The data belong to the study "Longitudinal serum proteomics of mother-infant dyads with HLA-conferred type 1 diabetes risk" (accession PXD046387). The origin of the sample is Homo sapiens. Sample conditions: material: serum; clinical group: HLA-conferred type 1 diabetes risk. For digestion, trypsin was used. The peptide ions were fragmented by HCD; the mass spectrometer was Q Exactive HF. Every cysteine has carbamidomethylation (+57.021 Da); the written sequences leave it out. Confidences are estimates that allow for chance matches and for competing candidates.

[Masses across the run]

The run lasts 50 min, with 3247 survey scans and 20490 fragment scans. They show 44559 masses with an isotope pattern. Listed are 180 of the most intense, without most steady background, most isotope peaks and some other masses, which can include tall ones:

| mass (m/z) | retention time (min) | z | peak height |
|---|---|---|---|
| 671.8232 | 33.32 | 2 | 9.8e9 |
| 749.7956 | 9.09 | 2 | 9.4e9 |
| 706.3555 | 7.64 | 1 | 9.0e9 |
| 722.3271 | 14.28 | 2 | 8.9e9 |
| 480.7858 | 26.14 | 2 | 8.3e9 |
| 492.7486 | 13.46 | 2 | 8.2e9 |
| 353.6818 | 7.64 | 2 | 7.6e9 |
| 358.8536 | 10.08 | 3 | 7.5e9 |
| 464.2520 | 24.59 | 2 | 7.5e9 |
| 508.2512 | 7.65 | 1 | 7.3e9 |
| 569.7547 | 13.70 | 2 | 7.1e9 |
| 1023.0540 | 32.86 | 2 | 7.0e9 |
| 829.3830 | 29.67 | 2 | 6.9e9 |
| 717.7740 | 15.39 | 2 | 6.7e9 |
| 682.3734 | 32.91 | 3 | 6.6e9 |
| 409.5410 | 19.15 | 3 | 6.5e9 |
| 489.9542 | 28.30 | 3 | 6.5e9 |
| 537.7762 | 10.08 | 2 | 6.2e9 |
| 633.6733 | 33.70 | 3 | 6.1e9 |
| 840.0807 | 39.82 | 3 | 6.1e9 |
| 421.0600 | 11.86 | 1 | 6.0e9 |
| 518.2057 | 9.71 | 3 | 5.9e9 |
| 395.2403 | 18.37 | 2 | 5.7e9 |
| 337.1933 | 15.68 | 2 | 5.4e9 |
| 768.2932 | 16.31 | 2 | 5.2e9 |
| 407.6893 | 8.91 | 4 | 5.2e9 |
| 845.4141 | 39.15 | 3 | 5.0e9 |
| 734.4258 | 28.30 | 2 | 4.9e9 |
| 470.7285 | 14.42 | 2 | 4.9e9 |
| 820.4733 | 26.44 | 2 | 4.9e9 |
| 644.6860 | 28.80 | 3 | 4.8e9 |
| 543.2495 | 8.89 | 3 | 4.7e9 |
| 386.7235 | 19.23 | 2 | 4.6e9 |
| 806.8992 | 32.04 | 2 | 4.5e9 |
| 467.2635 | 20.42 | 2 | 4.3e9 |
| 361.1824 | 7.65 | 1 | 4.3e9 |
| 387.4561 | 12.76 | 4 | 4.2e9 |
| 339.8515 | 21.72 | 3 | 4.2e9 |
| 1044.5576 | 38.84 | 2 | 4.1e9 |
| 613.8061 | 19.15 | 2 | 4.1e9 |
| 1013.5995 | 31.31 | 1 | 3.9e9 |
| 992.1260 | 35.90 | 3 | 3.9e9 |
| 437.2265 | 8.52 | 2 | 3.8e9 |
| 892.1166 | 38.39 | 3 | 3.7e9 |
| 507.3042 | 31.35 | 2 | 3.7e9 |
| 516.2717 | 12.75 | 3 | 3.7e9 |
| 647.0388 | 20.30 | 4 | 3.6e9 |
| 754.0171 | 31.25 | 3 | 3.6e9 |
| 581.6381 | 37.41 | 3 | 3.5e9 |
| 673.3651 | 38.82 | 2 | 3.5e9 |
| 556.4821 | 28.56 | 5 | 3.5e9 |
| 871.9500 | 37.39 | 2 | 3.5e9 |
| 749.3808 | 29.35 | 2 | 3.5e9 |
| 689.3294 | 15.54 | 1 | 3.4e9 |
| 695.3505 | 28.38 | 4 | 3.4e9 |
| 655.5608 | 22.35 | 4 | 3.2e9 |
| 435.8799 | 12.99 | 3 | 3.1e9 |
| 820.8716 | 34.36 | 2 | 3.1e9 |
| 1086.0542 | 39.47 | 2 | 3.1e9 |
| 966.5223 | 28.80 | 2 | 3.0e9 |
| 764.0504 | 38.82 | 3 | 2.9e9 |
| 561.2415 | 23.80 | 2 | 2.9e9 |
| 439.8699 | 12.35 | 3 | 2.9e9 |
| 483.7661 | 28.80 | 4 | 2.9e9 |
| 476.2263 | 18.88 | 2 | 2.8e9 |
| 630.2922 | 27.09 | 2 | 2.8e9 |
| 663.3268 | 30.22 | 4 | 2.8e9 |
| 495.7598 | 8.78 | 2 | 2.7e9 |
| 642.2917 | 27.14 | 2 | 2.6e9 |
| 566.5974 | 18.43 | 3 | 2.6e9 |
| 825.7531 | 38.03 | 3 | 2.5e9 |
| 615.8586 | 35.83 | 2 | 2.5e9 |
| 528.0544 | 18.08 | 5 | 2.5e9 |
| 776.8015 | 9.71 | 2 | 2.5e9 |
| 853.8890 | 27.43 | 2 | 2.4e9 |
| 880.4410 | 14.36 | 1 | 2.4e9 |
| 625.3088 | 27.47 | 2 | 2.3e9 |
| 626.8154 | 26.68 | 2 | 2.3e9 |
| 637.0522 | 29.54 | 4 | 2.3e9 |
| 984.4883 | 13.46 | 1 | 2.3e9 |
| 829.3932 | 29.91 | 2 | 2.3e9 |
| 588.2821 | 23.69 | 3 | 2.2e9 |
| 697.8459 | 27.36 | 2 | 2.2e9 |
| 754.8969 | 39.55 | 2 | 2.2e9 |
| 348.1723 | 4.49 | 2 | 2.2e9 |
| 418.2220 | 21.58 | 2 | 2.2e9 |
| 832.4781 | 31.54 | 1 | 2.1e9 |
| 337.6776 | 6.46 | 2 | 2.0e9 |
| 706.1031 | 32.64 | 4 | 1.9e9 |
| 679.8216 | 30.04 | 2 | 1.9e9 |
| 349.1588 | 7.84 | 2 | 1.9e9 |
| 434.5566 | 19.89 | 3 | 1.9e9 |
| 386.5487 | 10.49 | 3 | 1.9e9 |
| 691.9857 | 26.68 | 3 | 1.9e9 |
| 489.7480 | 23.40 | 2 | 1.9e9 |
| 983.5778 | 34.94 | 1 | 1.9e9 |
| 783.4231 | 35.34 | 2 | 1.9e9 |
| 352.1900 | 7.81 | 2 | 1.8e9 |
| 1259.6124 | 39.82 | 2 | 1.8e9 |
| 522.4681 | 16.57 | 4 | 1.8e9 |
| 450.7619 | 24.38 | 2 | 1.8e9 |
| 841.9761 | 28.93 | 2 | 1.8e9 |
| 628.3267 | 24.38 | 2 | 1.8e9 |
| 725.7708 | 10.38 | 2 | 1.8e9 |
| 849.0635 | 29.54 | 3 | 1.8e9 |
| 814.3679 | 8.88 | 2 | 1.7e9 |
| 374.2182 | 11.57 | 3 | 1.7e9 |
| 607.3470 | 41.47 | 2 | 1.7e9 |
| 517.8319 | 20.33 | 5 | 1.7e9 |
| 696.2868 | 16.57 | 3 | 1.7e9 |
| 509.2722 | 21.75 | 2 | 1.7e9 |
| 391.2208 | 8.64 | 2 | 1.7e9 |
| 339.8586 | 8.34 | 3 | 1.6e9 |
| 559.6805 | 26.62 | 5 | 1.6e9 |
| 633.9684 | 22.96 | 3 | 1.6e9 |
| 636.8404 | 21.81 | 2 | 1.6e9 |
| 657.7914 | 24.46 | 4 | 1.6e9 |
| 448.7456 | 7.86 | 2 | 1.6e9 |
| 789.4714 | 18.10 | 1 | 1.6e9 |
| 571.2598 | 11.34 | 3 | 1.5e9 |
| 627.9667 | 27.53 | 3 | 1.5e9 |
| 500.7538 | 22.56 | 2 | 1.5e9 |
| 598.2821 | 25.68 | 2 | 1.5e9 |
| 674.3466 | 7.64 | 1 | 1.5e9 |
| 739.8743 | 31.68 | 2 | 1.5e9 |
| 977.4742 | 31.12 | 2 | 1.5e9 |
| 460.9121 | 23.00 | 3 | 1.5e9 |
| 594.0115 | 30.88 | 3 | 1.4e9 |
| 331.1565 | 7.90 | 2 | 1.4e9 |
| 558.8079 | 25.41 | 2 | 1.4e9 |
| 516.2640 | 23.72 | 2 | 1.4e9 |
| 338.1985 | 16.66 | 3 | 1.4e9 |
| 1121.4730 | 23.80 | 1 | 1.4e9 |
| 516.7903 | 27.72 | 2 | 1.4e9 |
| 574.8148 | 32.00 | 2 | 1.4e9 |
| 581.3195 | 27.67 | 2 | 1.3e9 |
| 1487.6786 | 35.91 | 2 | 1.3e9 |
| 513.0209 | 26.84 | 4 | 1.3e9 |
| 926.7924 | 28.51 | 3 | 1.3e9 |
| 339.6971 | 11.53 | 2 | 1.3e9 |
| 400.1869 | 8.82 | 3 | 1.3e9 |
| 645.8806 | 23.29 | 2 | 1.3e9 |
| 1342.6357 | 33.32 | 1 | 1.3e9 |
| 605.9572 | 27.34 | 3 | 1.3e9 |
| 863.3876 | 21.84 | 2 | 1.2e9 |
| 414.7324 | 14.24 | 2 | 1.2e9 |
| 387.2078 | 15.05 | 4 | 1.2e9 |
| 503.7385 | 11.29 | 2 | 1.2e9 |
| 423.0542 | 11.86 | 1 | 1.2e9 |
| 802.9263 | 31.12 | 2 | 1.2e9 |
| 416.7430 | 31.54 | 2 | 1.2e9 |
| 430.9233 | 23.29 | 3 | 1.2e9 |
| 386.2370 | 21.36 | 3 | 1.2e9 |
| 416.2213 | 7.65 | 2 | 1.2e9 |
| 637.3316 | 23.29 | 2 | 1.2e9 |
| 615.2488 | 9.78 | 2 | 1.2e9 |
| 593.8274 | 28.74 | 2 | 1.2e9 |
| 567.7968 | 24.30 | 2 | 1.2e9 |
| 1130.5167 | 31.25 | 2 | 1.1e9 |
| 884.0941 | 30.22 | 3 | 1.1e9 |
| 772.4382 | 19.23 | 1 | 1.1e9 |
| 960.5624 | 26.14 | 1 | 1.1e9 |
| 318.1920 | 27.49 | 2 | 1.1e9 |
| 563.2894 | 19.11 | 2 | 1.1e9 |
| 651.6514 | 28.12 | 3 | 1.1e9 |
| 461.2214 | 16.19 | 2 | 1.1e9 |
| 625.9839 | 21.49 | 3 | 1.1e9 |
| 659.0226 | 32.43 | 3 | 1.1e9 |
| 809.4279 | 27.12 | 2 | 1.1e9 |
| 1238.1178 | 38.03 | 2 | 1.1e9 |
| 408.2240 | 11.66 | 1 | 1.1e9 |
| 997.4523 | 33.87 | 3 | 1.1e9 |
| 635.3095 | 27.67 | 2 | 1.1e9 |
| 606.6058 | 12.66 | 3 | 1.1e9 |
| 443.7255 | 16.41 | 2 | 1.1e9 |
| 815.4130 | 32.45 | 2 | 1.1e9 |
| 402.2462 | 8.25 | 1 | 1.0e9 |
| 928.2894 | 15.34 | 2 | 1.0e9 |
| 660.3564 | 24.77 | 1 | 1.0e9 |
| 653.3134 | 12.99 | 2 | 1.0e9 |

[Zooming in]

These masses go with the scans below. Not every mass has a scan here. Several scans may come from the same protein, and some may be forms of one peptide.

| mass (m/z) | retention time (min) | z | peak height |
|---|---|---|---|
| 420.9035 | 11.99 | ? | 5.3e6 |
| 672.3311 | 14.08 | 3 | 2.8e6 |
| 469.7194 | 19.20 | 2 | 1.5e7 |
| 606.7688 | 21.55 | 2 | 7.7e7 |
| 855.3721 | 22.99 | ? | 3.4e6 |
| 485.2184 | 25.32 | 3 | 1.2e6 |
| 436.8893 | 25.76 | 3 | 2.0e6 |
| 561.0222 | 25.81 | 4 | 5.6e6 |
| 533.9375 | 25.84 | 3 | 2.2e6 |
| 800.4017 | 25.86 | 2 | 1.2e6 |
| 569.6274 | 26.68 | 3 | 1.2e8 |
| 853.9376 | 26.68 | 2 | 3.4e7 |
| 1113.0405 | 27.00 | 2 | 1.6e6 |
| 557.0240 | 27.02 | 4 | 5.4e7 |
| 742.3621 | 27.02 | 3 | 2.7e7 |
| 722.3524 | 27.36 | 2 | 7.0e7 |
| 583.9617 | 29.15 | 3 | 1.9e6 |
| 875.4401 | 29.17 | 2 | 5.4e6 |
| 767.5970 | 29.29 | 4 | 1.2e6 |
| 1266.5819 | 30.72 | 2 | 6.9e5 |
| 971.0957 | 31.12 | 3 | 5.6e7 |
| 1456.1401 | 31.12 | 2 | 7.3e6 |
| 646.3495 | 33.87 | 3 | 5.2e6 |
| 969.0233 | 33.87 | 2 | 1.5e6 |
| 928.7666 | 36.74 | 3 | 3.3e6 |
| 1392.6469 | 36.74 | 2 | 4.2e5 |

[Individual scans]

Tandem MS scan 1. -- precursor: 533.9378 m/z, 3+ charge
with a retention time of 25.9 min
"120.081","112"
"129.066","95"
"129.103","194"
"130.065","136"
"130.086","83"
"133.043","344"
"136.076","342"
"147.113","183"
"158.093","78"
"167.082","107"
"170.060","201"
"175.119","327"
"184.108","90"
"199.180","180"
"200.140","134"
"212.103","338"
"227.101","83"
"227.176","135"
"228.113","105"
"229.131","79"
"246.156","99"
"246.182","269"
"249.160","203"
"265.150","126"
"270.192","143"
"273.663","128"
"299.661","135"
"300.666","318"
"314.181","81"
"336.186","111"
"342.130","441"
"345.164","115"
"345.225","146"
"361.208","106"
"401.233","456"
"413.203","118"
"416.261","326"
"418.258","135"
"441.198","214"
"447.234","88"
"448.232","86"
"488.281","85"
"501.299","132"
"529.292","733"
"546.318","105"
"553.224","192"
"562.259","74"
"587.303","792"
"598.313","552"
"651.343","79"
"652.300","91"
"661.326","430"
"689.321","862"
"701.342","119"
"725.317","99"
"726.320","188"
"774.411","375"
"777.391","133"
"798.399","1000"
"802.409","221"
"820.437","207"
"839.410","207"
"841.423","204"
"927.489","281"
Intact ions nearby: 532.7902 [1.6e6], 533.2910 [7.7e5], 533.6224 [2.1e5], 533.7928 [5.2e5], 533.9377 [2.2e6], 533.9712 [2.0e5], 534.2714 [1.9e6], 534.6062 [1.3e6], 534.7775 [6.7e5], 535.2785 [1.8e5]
Interpreted peaks: y1-H2O at 129.103 | y1-NH3 at 130.086 | imm. C(cam) at 133.043 | y1 at 147.113 | y2 at 246.182 | b4^2+ at 265.150 | b2 at 270.192 | int. PED at 342.130 | b5^2+ at 345.164 | y3 at 361.208 | b3 at 401.233 | int. PEDV at 441.198 | a4 at 501.299 | b4 at 529.292 | int. PNPED at 553.224 | y5 at 587.303 | a5 at 661.326 | b5 at 689.321 | y6 at 701.342 | a6 at 774.411 | y7 at 798.399 | b6 at 802.409
Putative IDs:
#1 RLMQCLPNPEDVK (very strong, 99%)
Source protein: C4b-binding protein alpha chain (C4BPA, P04003)

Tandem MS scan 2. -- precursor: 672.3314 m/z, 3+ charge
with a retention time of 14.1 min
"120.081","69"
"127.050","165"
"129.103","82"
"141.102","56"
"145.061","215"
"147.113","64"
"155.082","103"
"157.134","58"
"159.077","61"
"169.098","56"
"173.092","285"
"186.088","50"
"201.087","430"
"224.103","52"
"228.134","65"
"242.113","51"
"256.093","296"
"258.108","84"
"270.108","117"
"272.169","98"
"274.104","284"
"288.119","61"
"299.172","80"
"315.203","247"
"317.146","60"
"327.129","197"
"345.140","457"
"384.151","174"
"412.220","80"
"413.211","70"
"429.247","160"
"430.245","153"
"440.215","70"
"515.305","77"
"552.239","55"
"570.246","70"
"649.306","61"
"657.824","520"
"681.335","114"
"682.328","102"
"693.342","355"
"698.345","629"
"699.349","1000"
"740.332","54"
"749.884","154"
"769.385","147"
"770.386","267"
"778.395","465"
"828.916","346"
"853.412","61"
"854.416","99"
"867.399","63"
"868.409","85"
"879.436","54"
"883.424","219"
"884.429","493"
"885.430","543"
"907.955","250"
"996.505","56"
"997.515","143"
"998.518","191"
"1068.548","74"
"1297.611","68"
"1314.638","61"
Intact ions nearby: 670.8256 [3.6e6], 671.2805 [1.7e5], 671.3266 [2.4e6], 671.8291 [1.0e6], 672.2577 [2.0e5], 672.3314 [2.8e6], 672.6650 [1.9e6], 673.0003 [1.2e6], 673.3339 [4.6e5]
Interpreted peaks: a2 at 173.092 | b2 at 201.087 | b3 at 258.108 | int. EGT-H2O at 270.108 | y2 at 272.169 | int. EGT at 288.119 | int. QTS at 317.146 | y4 at 515.305 | y12-NH3^2+ at 649.306 | y12^2+ at 657.824 | y13^2+ at 693.342 | y14^2+ at 749.884 | y15-H2O^2+ at 769.385 | y15^2+ at 778.395 | y16^2+ at 828.916 | y17^2+ at 879.436 | y18^2+ at 907.955 | y12-NH3 at 1297.611 | y12 at 1314.638
Putative IDs:
#1 AEGTTGLAPAGQTSEESRPR (strong, 90%)
Source protein: Tenascin-X (TNXB, P22105) (or a close relative)

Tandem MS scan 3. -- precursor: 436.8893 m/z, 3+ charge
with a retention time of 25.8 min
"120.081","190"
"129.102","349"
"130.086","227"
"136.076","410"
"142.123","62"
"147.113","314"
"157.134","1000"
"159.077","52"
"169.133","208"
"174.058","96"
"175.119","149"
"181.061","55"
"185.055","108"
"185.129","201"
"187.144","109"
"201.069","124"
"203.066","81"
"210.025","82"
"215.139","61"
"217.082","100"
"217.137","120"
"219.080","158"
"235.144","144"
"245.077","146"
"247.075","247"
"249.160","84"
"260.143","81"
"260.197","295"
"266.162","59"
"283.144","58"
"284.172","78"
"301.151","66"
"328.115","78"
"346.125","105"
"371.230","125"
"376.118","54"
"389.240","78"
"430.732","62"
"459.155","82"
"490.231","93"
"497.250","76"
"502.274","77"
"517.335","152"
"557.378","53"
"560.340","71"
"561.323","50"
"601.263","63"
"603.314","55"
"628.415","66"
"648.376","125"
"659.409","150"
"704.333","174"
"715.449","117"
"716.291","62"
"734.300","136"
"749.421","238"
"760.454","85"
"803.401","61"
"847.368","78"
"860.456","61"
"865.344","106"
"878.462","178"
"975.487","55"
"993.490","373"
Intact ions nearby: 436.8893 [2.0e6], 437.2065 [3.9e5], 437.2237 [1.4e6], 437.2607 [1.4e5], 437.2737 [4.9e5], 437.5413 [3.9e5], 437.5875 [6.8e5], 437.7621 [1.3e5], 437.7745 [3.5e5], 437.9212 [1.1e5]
Interpreted peaks: y1-H2O at 129.102 | y1-NH3 at 130.086 | y1 at 147.113 | a2 at 157.134 | b2 at 185.129 | int. DE-CO at 217.082 | int. MD-CO at 219.080 | int. DE at 245.077 | int. MD at 247.075 | int. MK at 260.143 | y2 at 260.197 | int. DET-H2O at 328.115 | int. DET at 346.125 | y3-H2O at 371.230 | int. MDE at 376.118 | y3 at 389.240 | y7-H2O^2+ at 430.732 | int. ETMK at 490.231 | y8^2+ at 497.250 | y4 at 517.335 | y5 at 648.376 | y6 at 749.421 | y7-H2O at 860.456 | y7 at 878.462 | y8-H2O at 975.487 | y8 at 993.490
Putative IDs:
#1 ALMDETMKELK (very strong, 99%)
Source protein: Apolipoprotein E (APOE, P02649)

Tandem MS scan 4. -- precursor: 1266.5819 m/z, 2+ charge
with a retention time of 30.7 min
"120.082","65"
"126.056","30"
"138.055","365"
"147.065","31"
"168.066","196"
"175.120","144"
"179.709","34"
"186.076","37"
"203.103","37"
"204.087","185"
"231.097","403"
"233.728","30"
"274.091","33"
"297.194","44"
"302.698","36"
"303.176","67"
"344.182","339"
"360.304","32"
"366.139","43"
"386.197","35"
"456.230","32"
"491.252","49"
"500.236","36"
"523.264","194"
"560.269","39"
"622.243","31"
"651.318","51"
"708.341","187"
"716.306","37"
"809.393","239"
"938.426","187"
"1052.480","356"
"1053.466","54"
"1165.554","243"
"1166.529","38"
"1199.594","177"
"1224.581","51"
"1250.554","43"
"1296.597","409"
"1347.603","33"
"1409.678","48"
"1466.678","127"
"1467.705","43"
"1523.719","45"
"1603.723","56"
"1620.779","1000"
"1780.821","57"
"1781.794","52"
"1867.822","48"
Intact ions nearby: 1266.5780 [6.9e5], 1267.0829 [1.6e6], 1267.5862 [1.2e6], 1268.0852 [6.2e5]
Interpreted peaks: imm. F at 120.082 | y1 at 175.120 | a2 at 203.103 | b2 at 231.097 | y2 at 303.176 | b3 at 344.182 | int. PGGIM at 456.230 | b4 at 491.252 | y4 at 523.264 | b5-H2O at 560.269 | y5 at 651.318 | y6 at 708.341 | y7 at 809.393 | y8 at 938.426 | y9 at 1052.480 | y10 at 1165.554 | y11 at 1296.597 | y12 at 1409.678 | y13 at 1466.678 | y14 at 1523.719 | y15-NH3 at 1603.723 | y15 at 1620.779 | y16 at 1780.821 | y17 at 1867.822
Putative IDs:
#1 TELFSSSCPGGIMLNETGQGYQR (very strong, 99%)
Source protein: Apolipoprotein M (APOM, O95445)

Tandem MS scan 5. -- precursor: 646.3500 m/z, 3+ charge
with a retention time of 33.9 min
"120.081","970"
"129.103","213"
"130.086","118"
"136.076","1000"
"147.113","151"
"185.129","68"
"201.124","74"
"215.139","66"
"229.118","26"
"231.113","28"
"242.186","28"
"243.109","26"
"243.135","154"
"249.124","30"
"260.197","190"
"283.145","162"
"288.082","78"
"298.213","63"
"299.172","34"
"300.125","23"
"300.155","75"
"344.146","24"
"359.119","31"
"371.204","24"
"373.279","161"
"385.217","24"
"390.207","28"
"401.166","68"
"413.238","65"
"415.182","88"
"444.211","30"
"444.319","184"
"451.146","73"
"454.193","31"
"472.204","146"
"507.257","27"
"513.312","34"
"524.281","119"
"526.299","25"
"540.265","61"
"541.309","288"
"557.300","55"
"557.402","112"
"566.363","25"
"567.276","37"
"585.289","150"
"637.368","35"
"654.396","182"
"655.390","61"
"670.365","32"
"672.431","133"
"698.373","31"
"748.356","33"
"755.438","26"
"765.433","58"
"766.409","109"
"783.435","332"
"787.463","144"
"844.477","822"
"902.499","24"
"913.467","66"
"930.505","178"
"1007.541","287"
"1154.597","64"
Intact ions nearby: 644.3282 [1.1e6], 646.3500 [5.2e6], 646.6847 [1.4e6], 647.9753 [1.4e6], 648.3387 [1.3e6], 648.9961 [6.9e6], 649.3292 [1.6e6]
Interpreted peaks: imm. F at 120.081 | y1-H2O at 129.103 | y1-NH3 at 130.086 | imm. Y at 136.076 | y1 at 147.113 | int. IA at 185.129 | int. DI-CO at 201.124 | int. LE-CO at 215.139 | int. DI at 229.118 | y2-H2O at 242.186 | int. NQ at 243.109 | int. LE at 243.135 | y2 at 260.197 | int. GDD at 288.082 | int. IAL at 298.213 | int. QGI at 299.172 | int. DIA at 300.155 | int. DDI at 344.146 | b3 at 371.204 | y3 at 373.279 | int. GDDI at 401.166 | int. GILE at 413.238 | int. DDIA at 415.182 | y4 at 444.319 | int. YGDD at 451.146 | a5 at 513.312 | b5-NH3 at 524.281 | b5 at 541.309 | y5 at 557.402 | b6-NH3 at 637.368 | b6 at 654.396 | y6 at 672.431 | a7 at 755.438 | b7-H2O at 765.433 | b7-NH3 at 766.409 | b7 at 783.435 | y7 at 787.463 | y8 at 844.477 | b8 at 930.505 | y9 at 1007.541
Putative IDs:
#1 KNQGILEFYGDDIALLK (very strong, 99%)
Source protein: Complement C2 (C2, P06681)

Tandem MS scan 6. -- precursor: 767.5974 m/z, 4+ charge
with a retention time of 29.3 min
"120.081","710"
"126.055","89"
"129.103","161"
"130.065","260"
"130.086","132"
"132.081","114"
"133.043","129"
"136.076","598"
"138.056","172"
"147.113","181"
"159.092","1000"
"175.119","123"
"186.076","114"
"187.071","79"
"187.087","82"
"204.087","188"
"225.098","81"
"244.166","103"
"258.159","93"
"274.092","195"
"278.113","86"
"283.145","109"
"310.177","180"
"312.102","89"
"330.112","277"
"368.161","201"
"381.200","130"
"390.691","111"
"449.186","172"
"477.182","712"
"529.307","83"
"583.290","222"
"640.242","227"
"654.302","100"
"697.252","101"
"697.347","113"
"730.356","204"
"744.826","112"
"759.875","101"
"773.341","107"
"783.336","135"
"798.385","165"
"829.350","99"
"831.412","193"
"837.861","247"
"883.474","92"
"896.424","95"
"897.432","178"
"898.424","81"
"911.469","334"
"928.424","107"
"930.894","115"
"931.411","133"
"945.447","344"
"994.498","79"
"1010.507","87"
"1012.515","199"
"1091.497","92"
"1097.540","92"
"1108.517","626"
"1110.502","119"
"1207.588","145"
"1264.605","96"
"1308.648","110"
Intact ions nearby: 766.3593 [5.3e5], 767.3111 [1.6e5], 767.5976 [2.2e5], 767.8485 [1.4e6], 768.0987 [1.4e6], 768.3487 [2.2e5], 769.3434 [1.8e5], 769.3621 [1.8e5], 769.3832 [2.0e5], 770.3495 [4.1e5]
Interpreted peaks: imm. F at 120.081 | y1-H2O at 129.103 | y1-NH3 at 130.086 | imm. C(cam) at 133.043 | imm. Y at 136.076 | y1 at 147.113 | imm. W at 159.092 | int. GE at 187.071 | int. SH at 225.098 | int. YN at 278.113 | y2 at 310.177 | b3 at 381.200 | b7-H2O^2+ at 390.691 | y4 at 583.290 | b6 at 697.347 | y5 at 730.356 | b13^2+ at 744.826 | b14^2+ at 773.341 | b7 at 798.385 | b15-NH3^2+ at 829.350 | y6 at 831.412 | b15^2+ at 837.861 | a8 at 883.474 | b8 at 911.469 | y7-NH3 at 928.424 | b16^2+ at 930.894 | y7 at 945.447 | b9-H2O at 994.498 | b9 at 1012.515 | y8-NH3 at 1091.497 | y8 at 1108.517 | y9 at 1207.588
Putative IDs:
#1 RSHSTQTLTCNSDGEWVYNTFCIYK (very strong, 99%)
Source protein: C4b-binding protein alpha chain (C4BPA, P04003)

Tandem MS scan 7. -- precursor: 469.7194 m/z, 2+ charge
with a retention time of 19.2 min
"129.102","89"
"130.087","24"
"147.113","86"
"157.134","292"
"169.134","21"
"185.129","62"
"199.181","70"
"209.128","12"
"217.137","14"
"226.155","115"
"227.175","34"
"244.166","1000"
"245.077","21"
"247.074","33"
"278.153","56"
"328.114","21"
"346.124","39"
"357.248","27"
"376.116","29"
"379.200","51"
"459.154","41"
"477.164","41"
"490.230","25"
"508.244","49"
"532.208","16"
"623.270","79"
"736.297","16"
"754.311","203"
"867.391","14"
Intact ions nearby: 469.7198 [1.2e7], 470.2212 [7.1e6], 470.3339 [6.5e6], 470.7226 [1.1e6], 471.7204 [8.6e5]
Against scan 3, the neutral mass is about 370.22 Da lighter. Shared peaks include scan 3's b2 and y1. Moved by the same mass: scan 3's y5 to 278.153 (y2 here), y6 to 379.200 (y3 here), y7 to 508.244 (y4 here), y8 to 623.270 (y5 here).
Interpreted peaks: y1-H2O at 129.102 | y1-NH3 at 130.087 | y1 at 147.113 | a2 at 157.134 | b2 at 185.129 | y2 at 278.153 | int. DET-H2O at 328.114 | int. DET at 346.124 | int. MDE at 376.116 | y3 at 379.200 | int. MDET at 477.164 | y4-H2O at 490.230 | y4 at 508.244 | y5 at 623.270 | y6-H2O at 736.297 | y6 at 754.311 | y7 at 867.391
Putative IDs:
#1 ALMDETMK (very strong, 99%)
Source protein: Apolipoprotein E (APOE, P02649)

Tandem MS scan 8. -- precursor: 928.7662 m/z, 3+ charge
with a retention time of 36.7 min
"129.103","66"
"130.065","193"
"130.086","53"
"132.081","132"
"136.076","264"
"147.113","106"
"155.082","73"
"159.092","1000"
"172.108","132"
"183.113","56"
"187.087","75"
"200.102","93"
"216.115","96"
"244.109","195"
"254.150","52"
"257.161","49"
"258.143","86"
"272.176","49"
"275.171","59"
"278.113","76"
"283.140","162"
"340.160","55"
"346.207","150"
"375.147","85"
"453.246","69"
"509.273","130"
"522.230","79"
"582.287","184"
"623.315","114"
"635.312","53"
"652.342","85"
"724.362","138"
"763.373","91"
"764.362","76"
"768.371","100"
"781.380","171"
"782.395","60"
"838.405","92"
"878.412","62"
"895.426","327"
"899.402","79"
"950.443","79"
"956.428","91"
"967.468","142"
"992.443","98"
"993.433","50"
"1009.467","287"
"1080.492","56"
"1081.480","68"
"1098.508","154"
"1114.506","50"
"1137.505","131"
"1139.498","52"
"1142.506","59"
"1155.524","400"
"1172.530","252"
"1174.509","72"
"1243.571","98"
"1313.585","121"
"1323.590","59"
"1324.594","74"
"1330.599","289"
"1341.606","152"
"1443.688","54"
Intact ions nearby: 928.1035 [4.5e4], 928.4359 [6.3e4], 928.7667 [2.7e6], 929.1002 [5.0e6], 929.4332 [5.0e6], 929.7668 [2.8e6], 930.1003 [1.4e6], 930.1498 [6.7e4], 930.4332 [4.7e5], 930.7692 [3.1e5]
Interpreted peaks: y1-H2O at 129.103 | y1-NH3 at 130.086 | imm. Y at 136.076 | y1 at 147.113 | int. PG at 155.082 | imm. W at 159.092 | a2 at 172.108 | b2 at 200.102 | int. GW-CO at 216.115 | int. GW at 244.109 | y2-H2O at 257.161 | y2-NH3 at 258.143 | y2 at 275.171 | int. YN at 278.113 | int. PGQ at 283.140 | int. PGQG at 340.160 | y3 at 346.207 | int. WMG at 375.147 | int. PGQGL at 453.246 | y4 at 509.273 | b6-NH3 at 522.230 | int. PGQGLE at 582.287 | y5 at 623.315 | b7-NH3 at 635.312 | b7 at 652.342 | y6 at 724.362 | b8-H2O at 763.373 | b8-NH3 at 764.362 | b8 at 781.380 | y7 at 838.405 | y8 at 895.426 | b9-NH3 at 950.443 | b9 at 967.468 | y9-NH3 at 992.443 | y9 at 1009.467 | b10-H2O at 1080.492 | b10-NH3 at 1081.480 | b10 at 1098.508 | y19-H2O^2+ at 1114.506 | b11-H2O at 1137.505 | b11 at 1155.524 | y10 at 1172.530 | y11 at 1243.571 | y12-NH3 at 1313.585 | b12-H2O at 1323.590 | b12-H2O iso1 at 1324.594 | y12 at 1330.599 | b12 at 1341.606 | y13 at 1443.688
Putative IDs:
#1 QAPGQGLEWMGWISAYNGNTNYAQK (very strong, 99%)
Source protein: Immunoglobulin heavy variable 1-18 (IGHV1-18, A0A0C4DH31)

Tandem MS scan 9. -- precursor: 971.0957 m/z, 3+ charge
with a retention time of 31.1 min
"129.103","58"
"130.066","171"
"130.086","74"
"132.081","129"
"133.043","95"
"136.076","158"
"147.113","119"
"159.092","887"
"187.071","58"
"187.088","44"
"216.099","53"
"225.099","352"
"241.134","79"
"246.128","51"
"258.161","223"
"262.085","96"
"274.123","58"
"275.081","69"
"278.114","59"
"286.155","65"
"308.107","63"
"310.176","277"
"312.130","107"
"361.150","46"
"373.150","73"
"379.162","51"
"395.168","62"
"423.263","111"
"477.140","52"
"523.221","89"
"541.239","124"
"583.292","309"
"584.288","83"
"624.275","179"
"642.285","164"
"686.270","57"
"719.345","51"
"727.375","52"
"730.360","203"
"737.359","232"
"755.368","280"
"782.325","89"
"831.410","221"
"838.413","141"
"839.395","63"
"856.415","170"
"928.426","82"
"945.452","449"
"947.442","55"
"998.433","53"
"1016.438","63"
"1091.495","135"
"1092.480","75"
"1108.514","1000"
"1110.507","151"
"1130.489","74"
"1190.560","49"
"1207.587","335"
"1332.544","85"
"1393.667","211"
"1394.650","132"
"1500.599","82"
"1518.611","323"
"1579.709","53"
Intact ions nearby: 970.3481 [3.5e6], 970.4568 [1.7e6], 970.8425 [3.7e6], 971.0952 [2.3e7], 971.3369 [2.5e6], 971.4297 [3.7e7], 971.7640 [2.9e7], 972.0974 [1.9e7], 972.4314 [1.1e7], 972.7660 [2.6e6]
Compared with scan 6, this peptide measures about 156.10 Da lighter. Shared peaks include that scan's y1, y2, y4, y5, y6, y7, y8 and y9. Moved by the same mass: scan 6's b3 to 225.099 (b2 here), b6 to 541.239 (b5 here), b7 to 642.285 (b6 here), b8 to 755.368 (b7 here), b9 to 856.415 (b8 here).
Interpreted peaks: y1-H2O at 129.103 | y1-NH3 at 130.086 | imm. C(cam) at 133.043 | imm. Y at 136.076 | y1 at 147.113 | imm. W at 159.092 | int. GE at 187.071 | int. NT at 216.099 | b2 at 225.099 | int. CI-CO at 246.128 | int. WV-CO at 258.161 | int. TC at 262.085 | int. CI at 274.123 | int. CN at 275.081 | int. YN at 278.114 | int. WV at 286.155 | int. FC at 308.107 | y2 at 310.176 | b3 at 312.130 | int. YNT-H2O at 361.150 | int. GEW at 373.150 | int. YNT at 379.162 | b4-H2O at 395.168 | y3 at 423.263 | int. CNSD at 477.140 | b5-H2O at 523.221 | b5 at 541.239 | y4 at 583.292 | b6-H2O at 624.275 | b6 at 642.285 | a7 at 727.375 | y5 at 730.360 | b7-H2O at 737.359 | b7 at 755.368 | y6 at 831.410 | b8-H2O at 838.413 | b8-NH3 at 839.395 | b8 at 856.415 | y7-NH3 at 928.426 | y7 at 945.452 | b9-H2O at 998.433 | b9 at 1016.438 | y8-NH3 at 1091.495 | y8 at 1108.514 | b10 at 1130.489 | y9-NH3 at 1190.560 | y9 at 1207.587 | b12 at 1332.544 | y10 at 1393.667 | b14-H2O at 1500.599 | b14 at 1518.611 | y12 at 1579.709
Putative IDs:
#1 SHSTQTLTCNSDGEWVYNTFCIYK (very strong, 99%)
Source protein: C4b-binding protein alpha chain (C4BPA, P04003)

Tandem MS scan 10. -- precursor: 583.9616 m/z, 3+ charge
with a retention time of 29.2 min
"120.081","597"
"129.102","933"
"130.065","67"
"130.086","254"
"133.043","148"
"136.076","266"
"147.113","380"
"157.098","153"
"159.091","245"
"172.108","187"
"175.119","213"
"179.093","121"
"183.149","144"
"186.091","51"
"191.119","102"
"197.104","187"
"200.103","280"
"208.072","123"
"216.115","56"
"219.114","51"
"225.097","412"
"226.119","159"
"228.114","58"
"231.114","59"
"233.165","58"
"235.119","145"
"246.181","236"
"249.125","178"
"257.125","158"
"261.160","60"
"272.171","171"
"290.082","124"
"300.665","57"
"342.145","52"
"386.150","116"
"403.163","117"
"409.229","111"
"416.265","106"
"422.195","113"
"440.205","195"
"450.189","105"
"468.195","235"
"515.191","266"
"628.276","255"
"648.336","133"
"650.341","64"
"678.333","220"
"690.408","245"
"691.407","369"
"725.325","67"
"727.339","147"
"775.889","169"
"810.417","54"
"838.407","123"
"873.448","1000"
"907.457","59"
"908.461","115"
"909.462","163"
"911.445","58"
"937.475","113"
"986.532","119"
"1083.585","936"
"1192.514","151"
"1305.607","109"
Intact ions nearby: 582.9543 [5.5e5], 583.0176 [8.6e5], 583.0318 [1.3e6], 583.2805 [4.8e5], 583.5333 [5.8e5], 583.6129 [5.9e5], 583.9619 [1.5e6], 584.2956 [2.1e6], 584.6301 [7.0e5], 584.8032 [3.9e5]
Interpreted peaks: y1-H2O at 129.102 | y1-NH3 at 130.086 | imm. C(cam) at 133.043 | y1 at 147.113 | imm. W at 159.091 | a2 at 172.108 | b2 at 200.103 | y2 at 246.181 | b3 at 257.125 | int. PQC at 386.150 | int. CEI at 403.163 | int. GWSH at 468.195 | int. PQCE at 515.191 | int. PQCEI at 628.276 | y5 at 648.336 | int. PLPQCE at 725.325 | int. PQCEIV at 727.339 | y13^2+ at 775.889 | y7 at 873.448 | y8 at 986.532 | y9 at 1083.585
Putative IDs:
#1 [+43.0058]-GVGWSHPLPQCEIVK (strong, 85%)
#2 none of these (very weak, 15%)
Source protein: C4b-binding protein alpha chain (C4BPA, P04003)

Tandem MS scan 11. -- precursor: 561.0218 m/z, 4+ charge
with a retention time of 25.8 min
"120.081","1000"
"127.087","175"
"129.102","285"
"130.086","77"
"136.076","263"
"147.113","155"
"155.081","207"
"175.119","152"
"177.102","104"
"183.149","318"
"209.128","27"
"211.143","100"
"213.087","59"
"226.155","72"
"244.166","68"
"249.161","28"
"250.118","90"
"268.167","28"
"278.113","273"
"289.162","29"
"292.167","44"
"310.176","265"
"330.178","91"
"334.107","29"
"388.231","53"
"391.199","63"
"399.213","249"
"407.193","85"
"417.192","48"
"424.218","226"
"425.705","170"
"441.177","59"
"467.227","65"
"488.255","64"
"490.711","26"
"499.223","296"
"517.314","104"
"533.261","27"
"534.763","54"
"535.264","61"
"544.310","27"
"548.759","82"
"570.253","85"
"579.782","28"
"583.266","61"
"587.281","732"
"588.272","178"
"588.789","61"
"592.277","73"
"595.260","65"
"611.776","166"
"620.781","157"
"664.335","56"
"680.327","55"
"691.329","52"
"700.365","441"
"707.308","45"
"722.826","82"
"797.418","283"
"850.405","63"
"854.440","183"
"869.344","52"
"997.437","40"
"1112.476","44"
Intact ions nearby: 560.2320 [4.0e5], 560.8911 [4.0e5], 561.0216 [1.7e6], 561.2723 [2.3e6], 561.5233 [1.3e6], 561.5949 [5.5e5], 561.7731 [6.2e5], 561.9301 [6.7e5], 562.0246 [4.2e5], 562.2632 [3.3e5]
Interpreted peaks: imm. F at 120.081 | int. GP-CO at 127.087 | y1-H2O at 129.102 | y1-NH3 at 130.086 | imm. Y at 136.076 | y1 at 147.113 | int. GP at 155.081 | int. PI-CO at 183.149 | b2-NH3 at 209.128 | int. PI at 211.143 | int. PD at 213.087 | b2 at 226.155 | int. YN-CO at 250.118 | int. GPI at 268.167 | int. YN at 278.113 | y2-H2O at 292.167 | y2 at 310.176 | int. GEM[+15.9949] at 334.107 | int. IYN at 391.199 | y6^2+ at 399.213 | y3-NH3 at 407.193 | b8-NH3^2+ at 417.192 | y3 at 424.218 | b8^2+ at 425.705 | int. YNY at 441.177 | b9-NH3^2+ at 490.711 | b9^2+ at 499.223 | b10^2+ at 548.759 | y4-NH3 at 570.253 | b11-H2O^2+ at 583.266 | y4 at 587.281 | b11^2+ at 592.277 | b12-H2O^2+ at 611.776 | b12^2+ at 620.781 | b6 at 664.335 | y5 at 700.365 | b14^2+ at 722.826 | y6 at 797.418 | b8 at 850.405 | y7 at 854.440 | b9 at 997.437
Putative IDs:
#1 KPDVSHGEM[+15.9949]VSGFGPIYNYK (very strong, 99%)
Source protein: C4b-binding protein alpha chain (C4BPA, P04003)

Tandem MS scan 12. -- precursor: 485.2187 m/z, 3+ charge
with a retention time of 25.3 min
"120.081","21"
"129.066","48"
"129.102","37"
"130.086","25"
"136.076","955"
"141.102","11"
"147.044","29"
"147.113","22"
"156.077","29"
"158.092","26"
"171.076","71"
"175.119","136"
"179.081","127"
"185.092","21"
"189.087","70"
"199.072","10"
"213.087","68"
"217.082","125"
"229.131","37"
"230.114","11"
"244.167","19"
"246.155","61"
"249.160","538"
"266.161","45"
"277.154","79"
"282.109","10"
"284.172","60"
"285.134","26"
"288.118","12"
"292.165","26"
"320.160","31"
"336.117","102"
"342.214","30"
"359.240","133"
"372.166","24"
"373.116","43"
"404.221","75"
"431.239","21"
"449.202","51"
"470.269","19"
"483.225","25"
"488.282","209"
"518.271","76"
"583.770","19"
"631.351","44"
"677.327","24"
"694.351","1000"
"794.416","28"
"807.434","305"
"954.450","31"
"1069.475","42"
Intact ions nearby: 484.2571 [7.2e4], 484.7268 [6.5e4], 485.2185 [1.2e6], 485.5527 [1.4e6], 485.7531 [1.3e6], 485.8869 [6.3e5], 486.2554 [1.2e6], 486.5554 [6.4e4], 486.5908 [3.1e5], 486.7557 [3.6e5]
Interpreted peaks: imm. F at 120.081 | y1-H2O at 129.102 | y1-NH3 at 130.086 | imm. Y at 136.076 | y1 at 147.113 | a2 at 189.087 | b2-H2O at 199.072 | b2 at 217.082 | y2-H2O at 266.161 | y2 at 284.172 | b3 at 288.118 | int. SFH at 372.166 | int. PDC at 373.116 | y3 at 431.239 | y4 at 518.271 | y9^2+ at 583.770 | y5 at 631.351 | y6 at 794.416 | y7 at 954.450 | y8 at 1069.475
Putative IDs:
#1 TDAPDCYLSFHK (very strong, 99%)
Source protein: Cholesteryl ester transfer protein (CETP, P11597)

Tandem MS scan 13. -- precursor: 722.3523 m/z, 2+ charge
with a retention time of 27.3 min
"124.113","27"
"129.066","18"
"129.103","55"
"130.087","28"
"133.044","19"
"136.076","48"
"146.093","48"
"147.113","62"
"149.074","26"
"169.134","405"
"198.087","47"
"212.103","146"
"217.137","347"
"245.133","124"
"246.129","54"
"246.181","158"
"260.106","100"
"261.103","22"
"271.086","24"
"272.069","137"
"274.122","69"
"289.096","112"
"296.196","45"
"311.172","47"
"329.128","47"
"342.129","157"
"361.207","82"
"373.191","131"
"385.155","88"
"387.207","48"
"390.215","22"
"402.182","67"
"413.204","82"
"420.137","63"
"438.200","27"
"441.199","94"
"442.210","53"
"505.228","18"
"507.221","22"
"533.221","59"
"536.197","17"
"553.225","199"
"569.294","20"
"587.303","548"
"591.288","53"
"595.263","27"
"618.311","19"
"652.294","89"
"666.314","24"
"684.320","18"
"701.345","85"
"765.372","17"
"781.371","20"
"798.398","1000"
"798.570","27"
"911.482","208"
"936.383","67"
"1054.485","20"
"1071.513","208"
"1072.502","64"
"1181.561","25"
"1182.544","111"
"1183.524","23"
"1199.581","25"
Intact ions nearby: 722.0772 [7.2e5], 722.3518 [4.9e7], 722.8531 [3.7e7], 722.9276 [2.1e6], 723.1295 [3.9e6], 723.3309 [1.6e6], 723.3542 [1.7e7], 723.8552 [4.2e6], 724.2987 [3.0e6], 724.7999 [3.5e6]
Against scan 1, this peptide measures about 156.10 Da lighter. Recurring here: scan 1's y1, y2, y3, y5, y6 and y7. Shifted by that mass: that scan's b3 to 245.133 (b2 here), b4 to 373.191 (b3 here), b5 to 533.221 (b4 here).
Interpreted peaks: y1-H2O at 129.103 | y1-NH3 at 130.087 | imm. C(cam) at 133.044 | y1 at 147.113 | int. PN at 212.103 | a2 at 217.137 | b2 at 245.133 | int. CL-CO at 246.129 | y2 at 246.181 | int. MQ at 260.106 | int. QC-CO at 261.103 | int. CL at 274.122 | int. QC at 289.096 | int. PED at 342.129 | y3 at 361.207 | b3 at 373.191 | int. QCL at 402.182 | int. MQC at 420.137 | int. PNPE at 438.200 | int. PEDV at 441.199 | a4 at 505.228 | b4 at 533.221 | int. PNPED at 553.225 | y5-H2O at 569.294 | y5 at 587.303 | y10-H2O^2+ at 591.288 | int. PNPEDV at 652.294 | y6-NH3 at 684.320 | y6 at 701.345 | y7-NH3 at 781.371 | y7 at 798.398 | y8 at 911.482 | y9-NH3 at 1054.485 | y9 at 1071.513 | y10-H2O at 1181.561 | y10-NH3 at 1182.544 | y10 at 1199.581
Putative IDs:
#1 LMQCLPNPEDVK (very strong, 99%)
Source protein: C4b-binding protein alpha chain (C4BPA, P04003)

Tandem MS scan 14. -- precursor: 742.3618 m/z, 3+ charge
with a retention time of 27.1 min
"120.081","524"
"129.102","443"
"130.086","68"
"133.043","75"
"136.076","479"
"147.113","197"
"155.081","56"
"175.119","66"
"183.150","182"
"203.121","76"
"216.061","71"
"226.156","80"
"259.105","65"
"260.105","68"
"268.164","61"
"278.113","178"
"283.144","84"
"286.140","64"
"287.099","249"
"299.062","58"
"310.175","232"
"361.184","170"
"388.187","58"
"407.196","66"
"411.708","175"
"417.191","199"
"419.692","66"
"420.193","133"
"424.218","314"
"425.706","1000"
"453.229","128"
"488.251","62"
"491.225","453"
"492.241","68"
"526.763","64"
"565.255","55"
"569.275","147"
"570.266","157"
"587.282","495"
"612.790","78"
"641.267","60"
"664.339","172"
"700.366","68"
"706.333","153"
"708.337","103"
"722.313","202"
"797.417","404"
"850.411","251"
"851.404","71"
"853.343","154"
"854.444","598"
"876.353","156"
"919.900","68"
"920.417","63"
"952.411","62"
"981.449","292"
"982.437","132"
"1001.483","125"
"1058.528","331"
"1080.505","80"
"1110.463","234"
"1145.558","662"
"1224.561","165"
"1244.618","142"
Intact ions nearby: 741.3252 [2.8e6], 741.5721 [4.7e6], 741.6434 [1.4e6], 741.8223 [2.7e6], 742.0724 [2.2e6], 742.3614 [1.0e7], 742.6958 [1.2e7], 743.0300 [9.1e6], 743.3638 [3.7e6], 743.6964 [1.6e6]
Compared with scan 11, the neutral mass is about 15.99 Da lighter. Shared peaks include scan 11's b8^2+, y1, y2, y3, y4, y5, y6 and y7. Moved by the same mass, divided by the ion's charge: scan 11's b9 to 981.449, b9^2+ to 491.225, b12^2+ to 612.790.
Interpreted peaks: imm. F at 120.081 | y1-H2O at 129.102 | y1-NH3 at 130.086 | imm. Y at 136.076 | y1 at 147.113 | int. GP at 155.081 | b2 at 226.156 | int. GPI at 268.164 | int. YN at 278.113 | y2 at 310.175 | b7^2+ at 361.184 | y3-NH3 at 407.196 | b8-NH3^2+ at 417.191 | y3 at 424.218 | b8^2+ at 425.706 | int. PIYN at 488.251 | b9^2+ at 491.225 | y4 at 587.282 | b12^2+ at 612.790 | b6 at 664.339 | y5 at 700.366 | y6 at 797.417 | b8 at 850.411 | y7 at 854.444 | b9 at 981.449 | y9 at 1058.528 | b10 at 1080.505 | y10 at 1145.558 | b12 at 1224.561 | y11 at 1244.618
Putative IDs:
#1 KPDVSHGEMVSGFGPIYNYK (very strong, 99%)
Source protein: C4b-binding protein alpha chain (C4BPA, P04003)

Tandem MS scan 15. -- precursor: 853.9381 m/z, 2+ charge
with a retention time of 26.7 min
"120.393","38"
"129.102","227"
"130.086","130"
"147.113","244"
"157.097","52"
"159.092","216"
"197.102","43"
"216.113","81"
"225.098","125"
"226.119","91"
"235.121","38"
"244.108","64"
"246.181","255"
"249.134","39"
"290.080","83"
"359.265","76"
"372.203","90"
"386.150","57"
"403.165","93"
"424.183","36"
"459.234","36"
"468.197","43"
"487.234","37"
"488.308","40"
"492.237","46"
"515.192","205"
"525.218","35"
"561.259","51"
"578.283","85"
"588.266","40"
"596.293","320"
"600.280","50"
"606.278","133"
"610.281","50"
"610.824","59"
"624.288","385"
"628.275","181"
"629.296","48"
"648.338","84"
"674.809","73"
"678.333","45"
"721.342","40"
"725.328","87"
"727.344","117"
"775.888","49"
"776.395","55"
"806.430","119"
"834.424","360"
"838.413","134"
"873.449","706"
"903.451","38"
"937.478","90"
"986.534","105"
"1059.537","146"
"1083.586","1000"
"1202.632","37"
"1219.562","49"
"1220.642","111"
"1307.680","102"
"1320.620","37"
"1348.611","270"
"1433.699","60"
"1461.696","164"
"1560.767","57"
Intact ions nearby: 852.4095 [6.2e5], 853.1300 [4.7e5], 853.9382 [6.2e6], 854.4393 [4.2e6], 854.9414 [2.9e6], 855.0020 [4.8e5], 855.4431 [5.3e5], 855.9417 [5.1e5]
Against scan 10, this peptide measures about 43.00 Da lighter. Recurring here: that scan's y1, y2, y5, y7, y8, y9 and y13^2+. Moved by the same mass: scan 10's b2 to 157.097.
Interpreted peaks: a2 at 129.102 | y1-NH3 at 130.086 | y1 at 147.113 | b2 at 157.097 | imm. W at 159.092 | int. SH-CO at 197.102 | int. GW-CO at 216.113 | int. SH at 225.098 | int. PQ at 226.119 | int. HP at 235.121 | int. GW at 244.108 | y2 at 246.181 | int. CE at 290.080 | y3 at 359.265 | int. PQC at 386.150 | int. CEI at 403.165 | a5 at 459.234 | int. GWSH at 468.197 | b5 at 487.234 | y4 at 488.308 | int. PQCE at 515.192 | a6 at 596.293 | b6-H2O at 606.278 | y10^2+ at 610.824 | b6 at 624.288 | int. PQCEI at 628.275 | y5 at 648.338 | b12^2+ at 674.809 | b7 at 721.342 | int. PLPQCE at 725.328 | int. PQCEIV at 727.344 | y13^2+ at 775.888 | y6 at 776.395 | a8 at 806.430 | b8 at 834.424 | y7 at 873.449 | y8 at 986.534 | b10 at 1059.537 | y9 at 1083.586 | y10-H2O at 1202.632 | b11 at 1219.562 | y10 at 1220.642 | y11 at 1307.680 | a12 at 1320.620 | b12 at 1348.611 | a13 at 1433.699 | b13 at 1461.696 | b14 at 1560.767
Putative IDs:
#1 GVGWSHPLPQCEIVK (very strong, 99%)
Source protein: C4b-binding protein alpha chain (C4BPA, P04003)

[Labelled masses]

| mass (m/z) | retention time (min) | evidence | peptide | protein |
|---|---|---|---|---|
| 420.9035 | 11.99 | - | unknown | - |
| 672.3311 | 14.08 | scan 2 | AEGTTGLAPAGQTSEESRPR | TNXB (or a close relative) |
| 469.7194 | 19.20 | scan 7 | ALMDETMK | APOE |
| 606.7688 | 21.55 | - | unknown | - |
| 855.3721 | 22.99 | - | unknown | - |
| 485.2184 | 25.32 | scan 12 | TDAPDCYLSFHK | CETP |
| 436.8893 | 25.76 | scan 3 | ALMDETMKELK | APOE |
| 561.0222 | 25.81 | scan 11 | KPDVSHGEM[+15.9949]VSGFGPIYNYK | C4BPA |
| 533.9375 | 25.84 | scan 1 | RLMQCLPNPEDVK | C4BPA |
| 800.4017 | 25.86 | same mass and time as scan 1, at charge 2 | RLMQCLPNPEDVK | C4BPA |
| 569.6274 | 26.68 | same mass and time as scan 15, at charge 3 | GVGWSHPLPQCEIVK | C4BPA |
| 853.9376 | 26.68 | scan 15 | GVGWSHPLPQCEIVK | C4BPA |
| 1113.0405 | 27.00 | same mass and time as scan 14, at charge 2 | KPDVSHGEMVSGFGPIYNYK | C4BPA |
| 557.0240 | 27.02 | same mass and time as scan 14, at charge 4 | KPDVSHGEMVSGFGPIYNYK | C4BPA |
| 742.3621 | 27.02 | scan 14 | KPDVSHGEMVSGFGPIYNYK | C4BPA |
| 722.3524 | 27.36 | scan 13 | LMQCLPNPEDVK | C4BPA |
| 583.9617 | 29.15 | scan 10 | [+43.0058]-GVGWSHPLPQCEIVK | C4BPA |
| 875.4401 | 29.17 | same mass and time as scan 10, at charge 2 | [+43.0058]-GVGWSHPLPQCEIVK | C4BPA |
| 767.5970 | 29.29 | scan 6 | RSHSTQTLTCNSDGEWVYNTFCIYK | C4BPA |
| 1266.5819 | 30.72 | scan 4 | TELFSSSCPGGIMLNETGQGYQR | APOM |
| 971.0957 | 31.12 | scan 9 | SHSTQTLTCNSDGEWVYNTFCIYK | C4BPA |
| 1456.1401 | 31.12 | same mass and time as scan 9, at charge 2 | SHSTQTLTCNSDGEWVYNTFCIYK | C4BPA |
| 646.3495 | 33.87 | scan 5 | KNQGILEFYGDDIALLK | C2 |
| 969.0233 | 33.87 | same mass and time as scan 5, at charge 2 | KNQGILEFYGDDIALLK | C2 |
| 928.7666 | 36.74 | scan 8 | QAPGQGLEWMGWISAYNGNTNYAQK | IGHV1-18 |
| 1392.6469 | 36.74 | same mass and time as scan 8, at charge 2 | QAPGQGLEWMGWISAYNGNTNYAQK | IGHV1-18 |

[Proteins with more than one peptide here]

- Scans 1, 6, 9, 10, 11, 13, 14 and 15: 6 peptides of C4b-binding protein alpha chain (C4BPA, P04003). These scans cover residues 87-111, 160-174, 241-260 and 554-566 of its 597 residues.
- Scans 3 and 7: 2 peptides of Apolipoprotein E (APOE, P02649). These scans cover residues 80-90 of its 317 residues.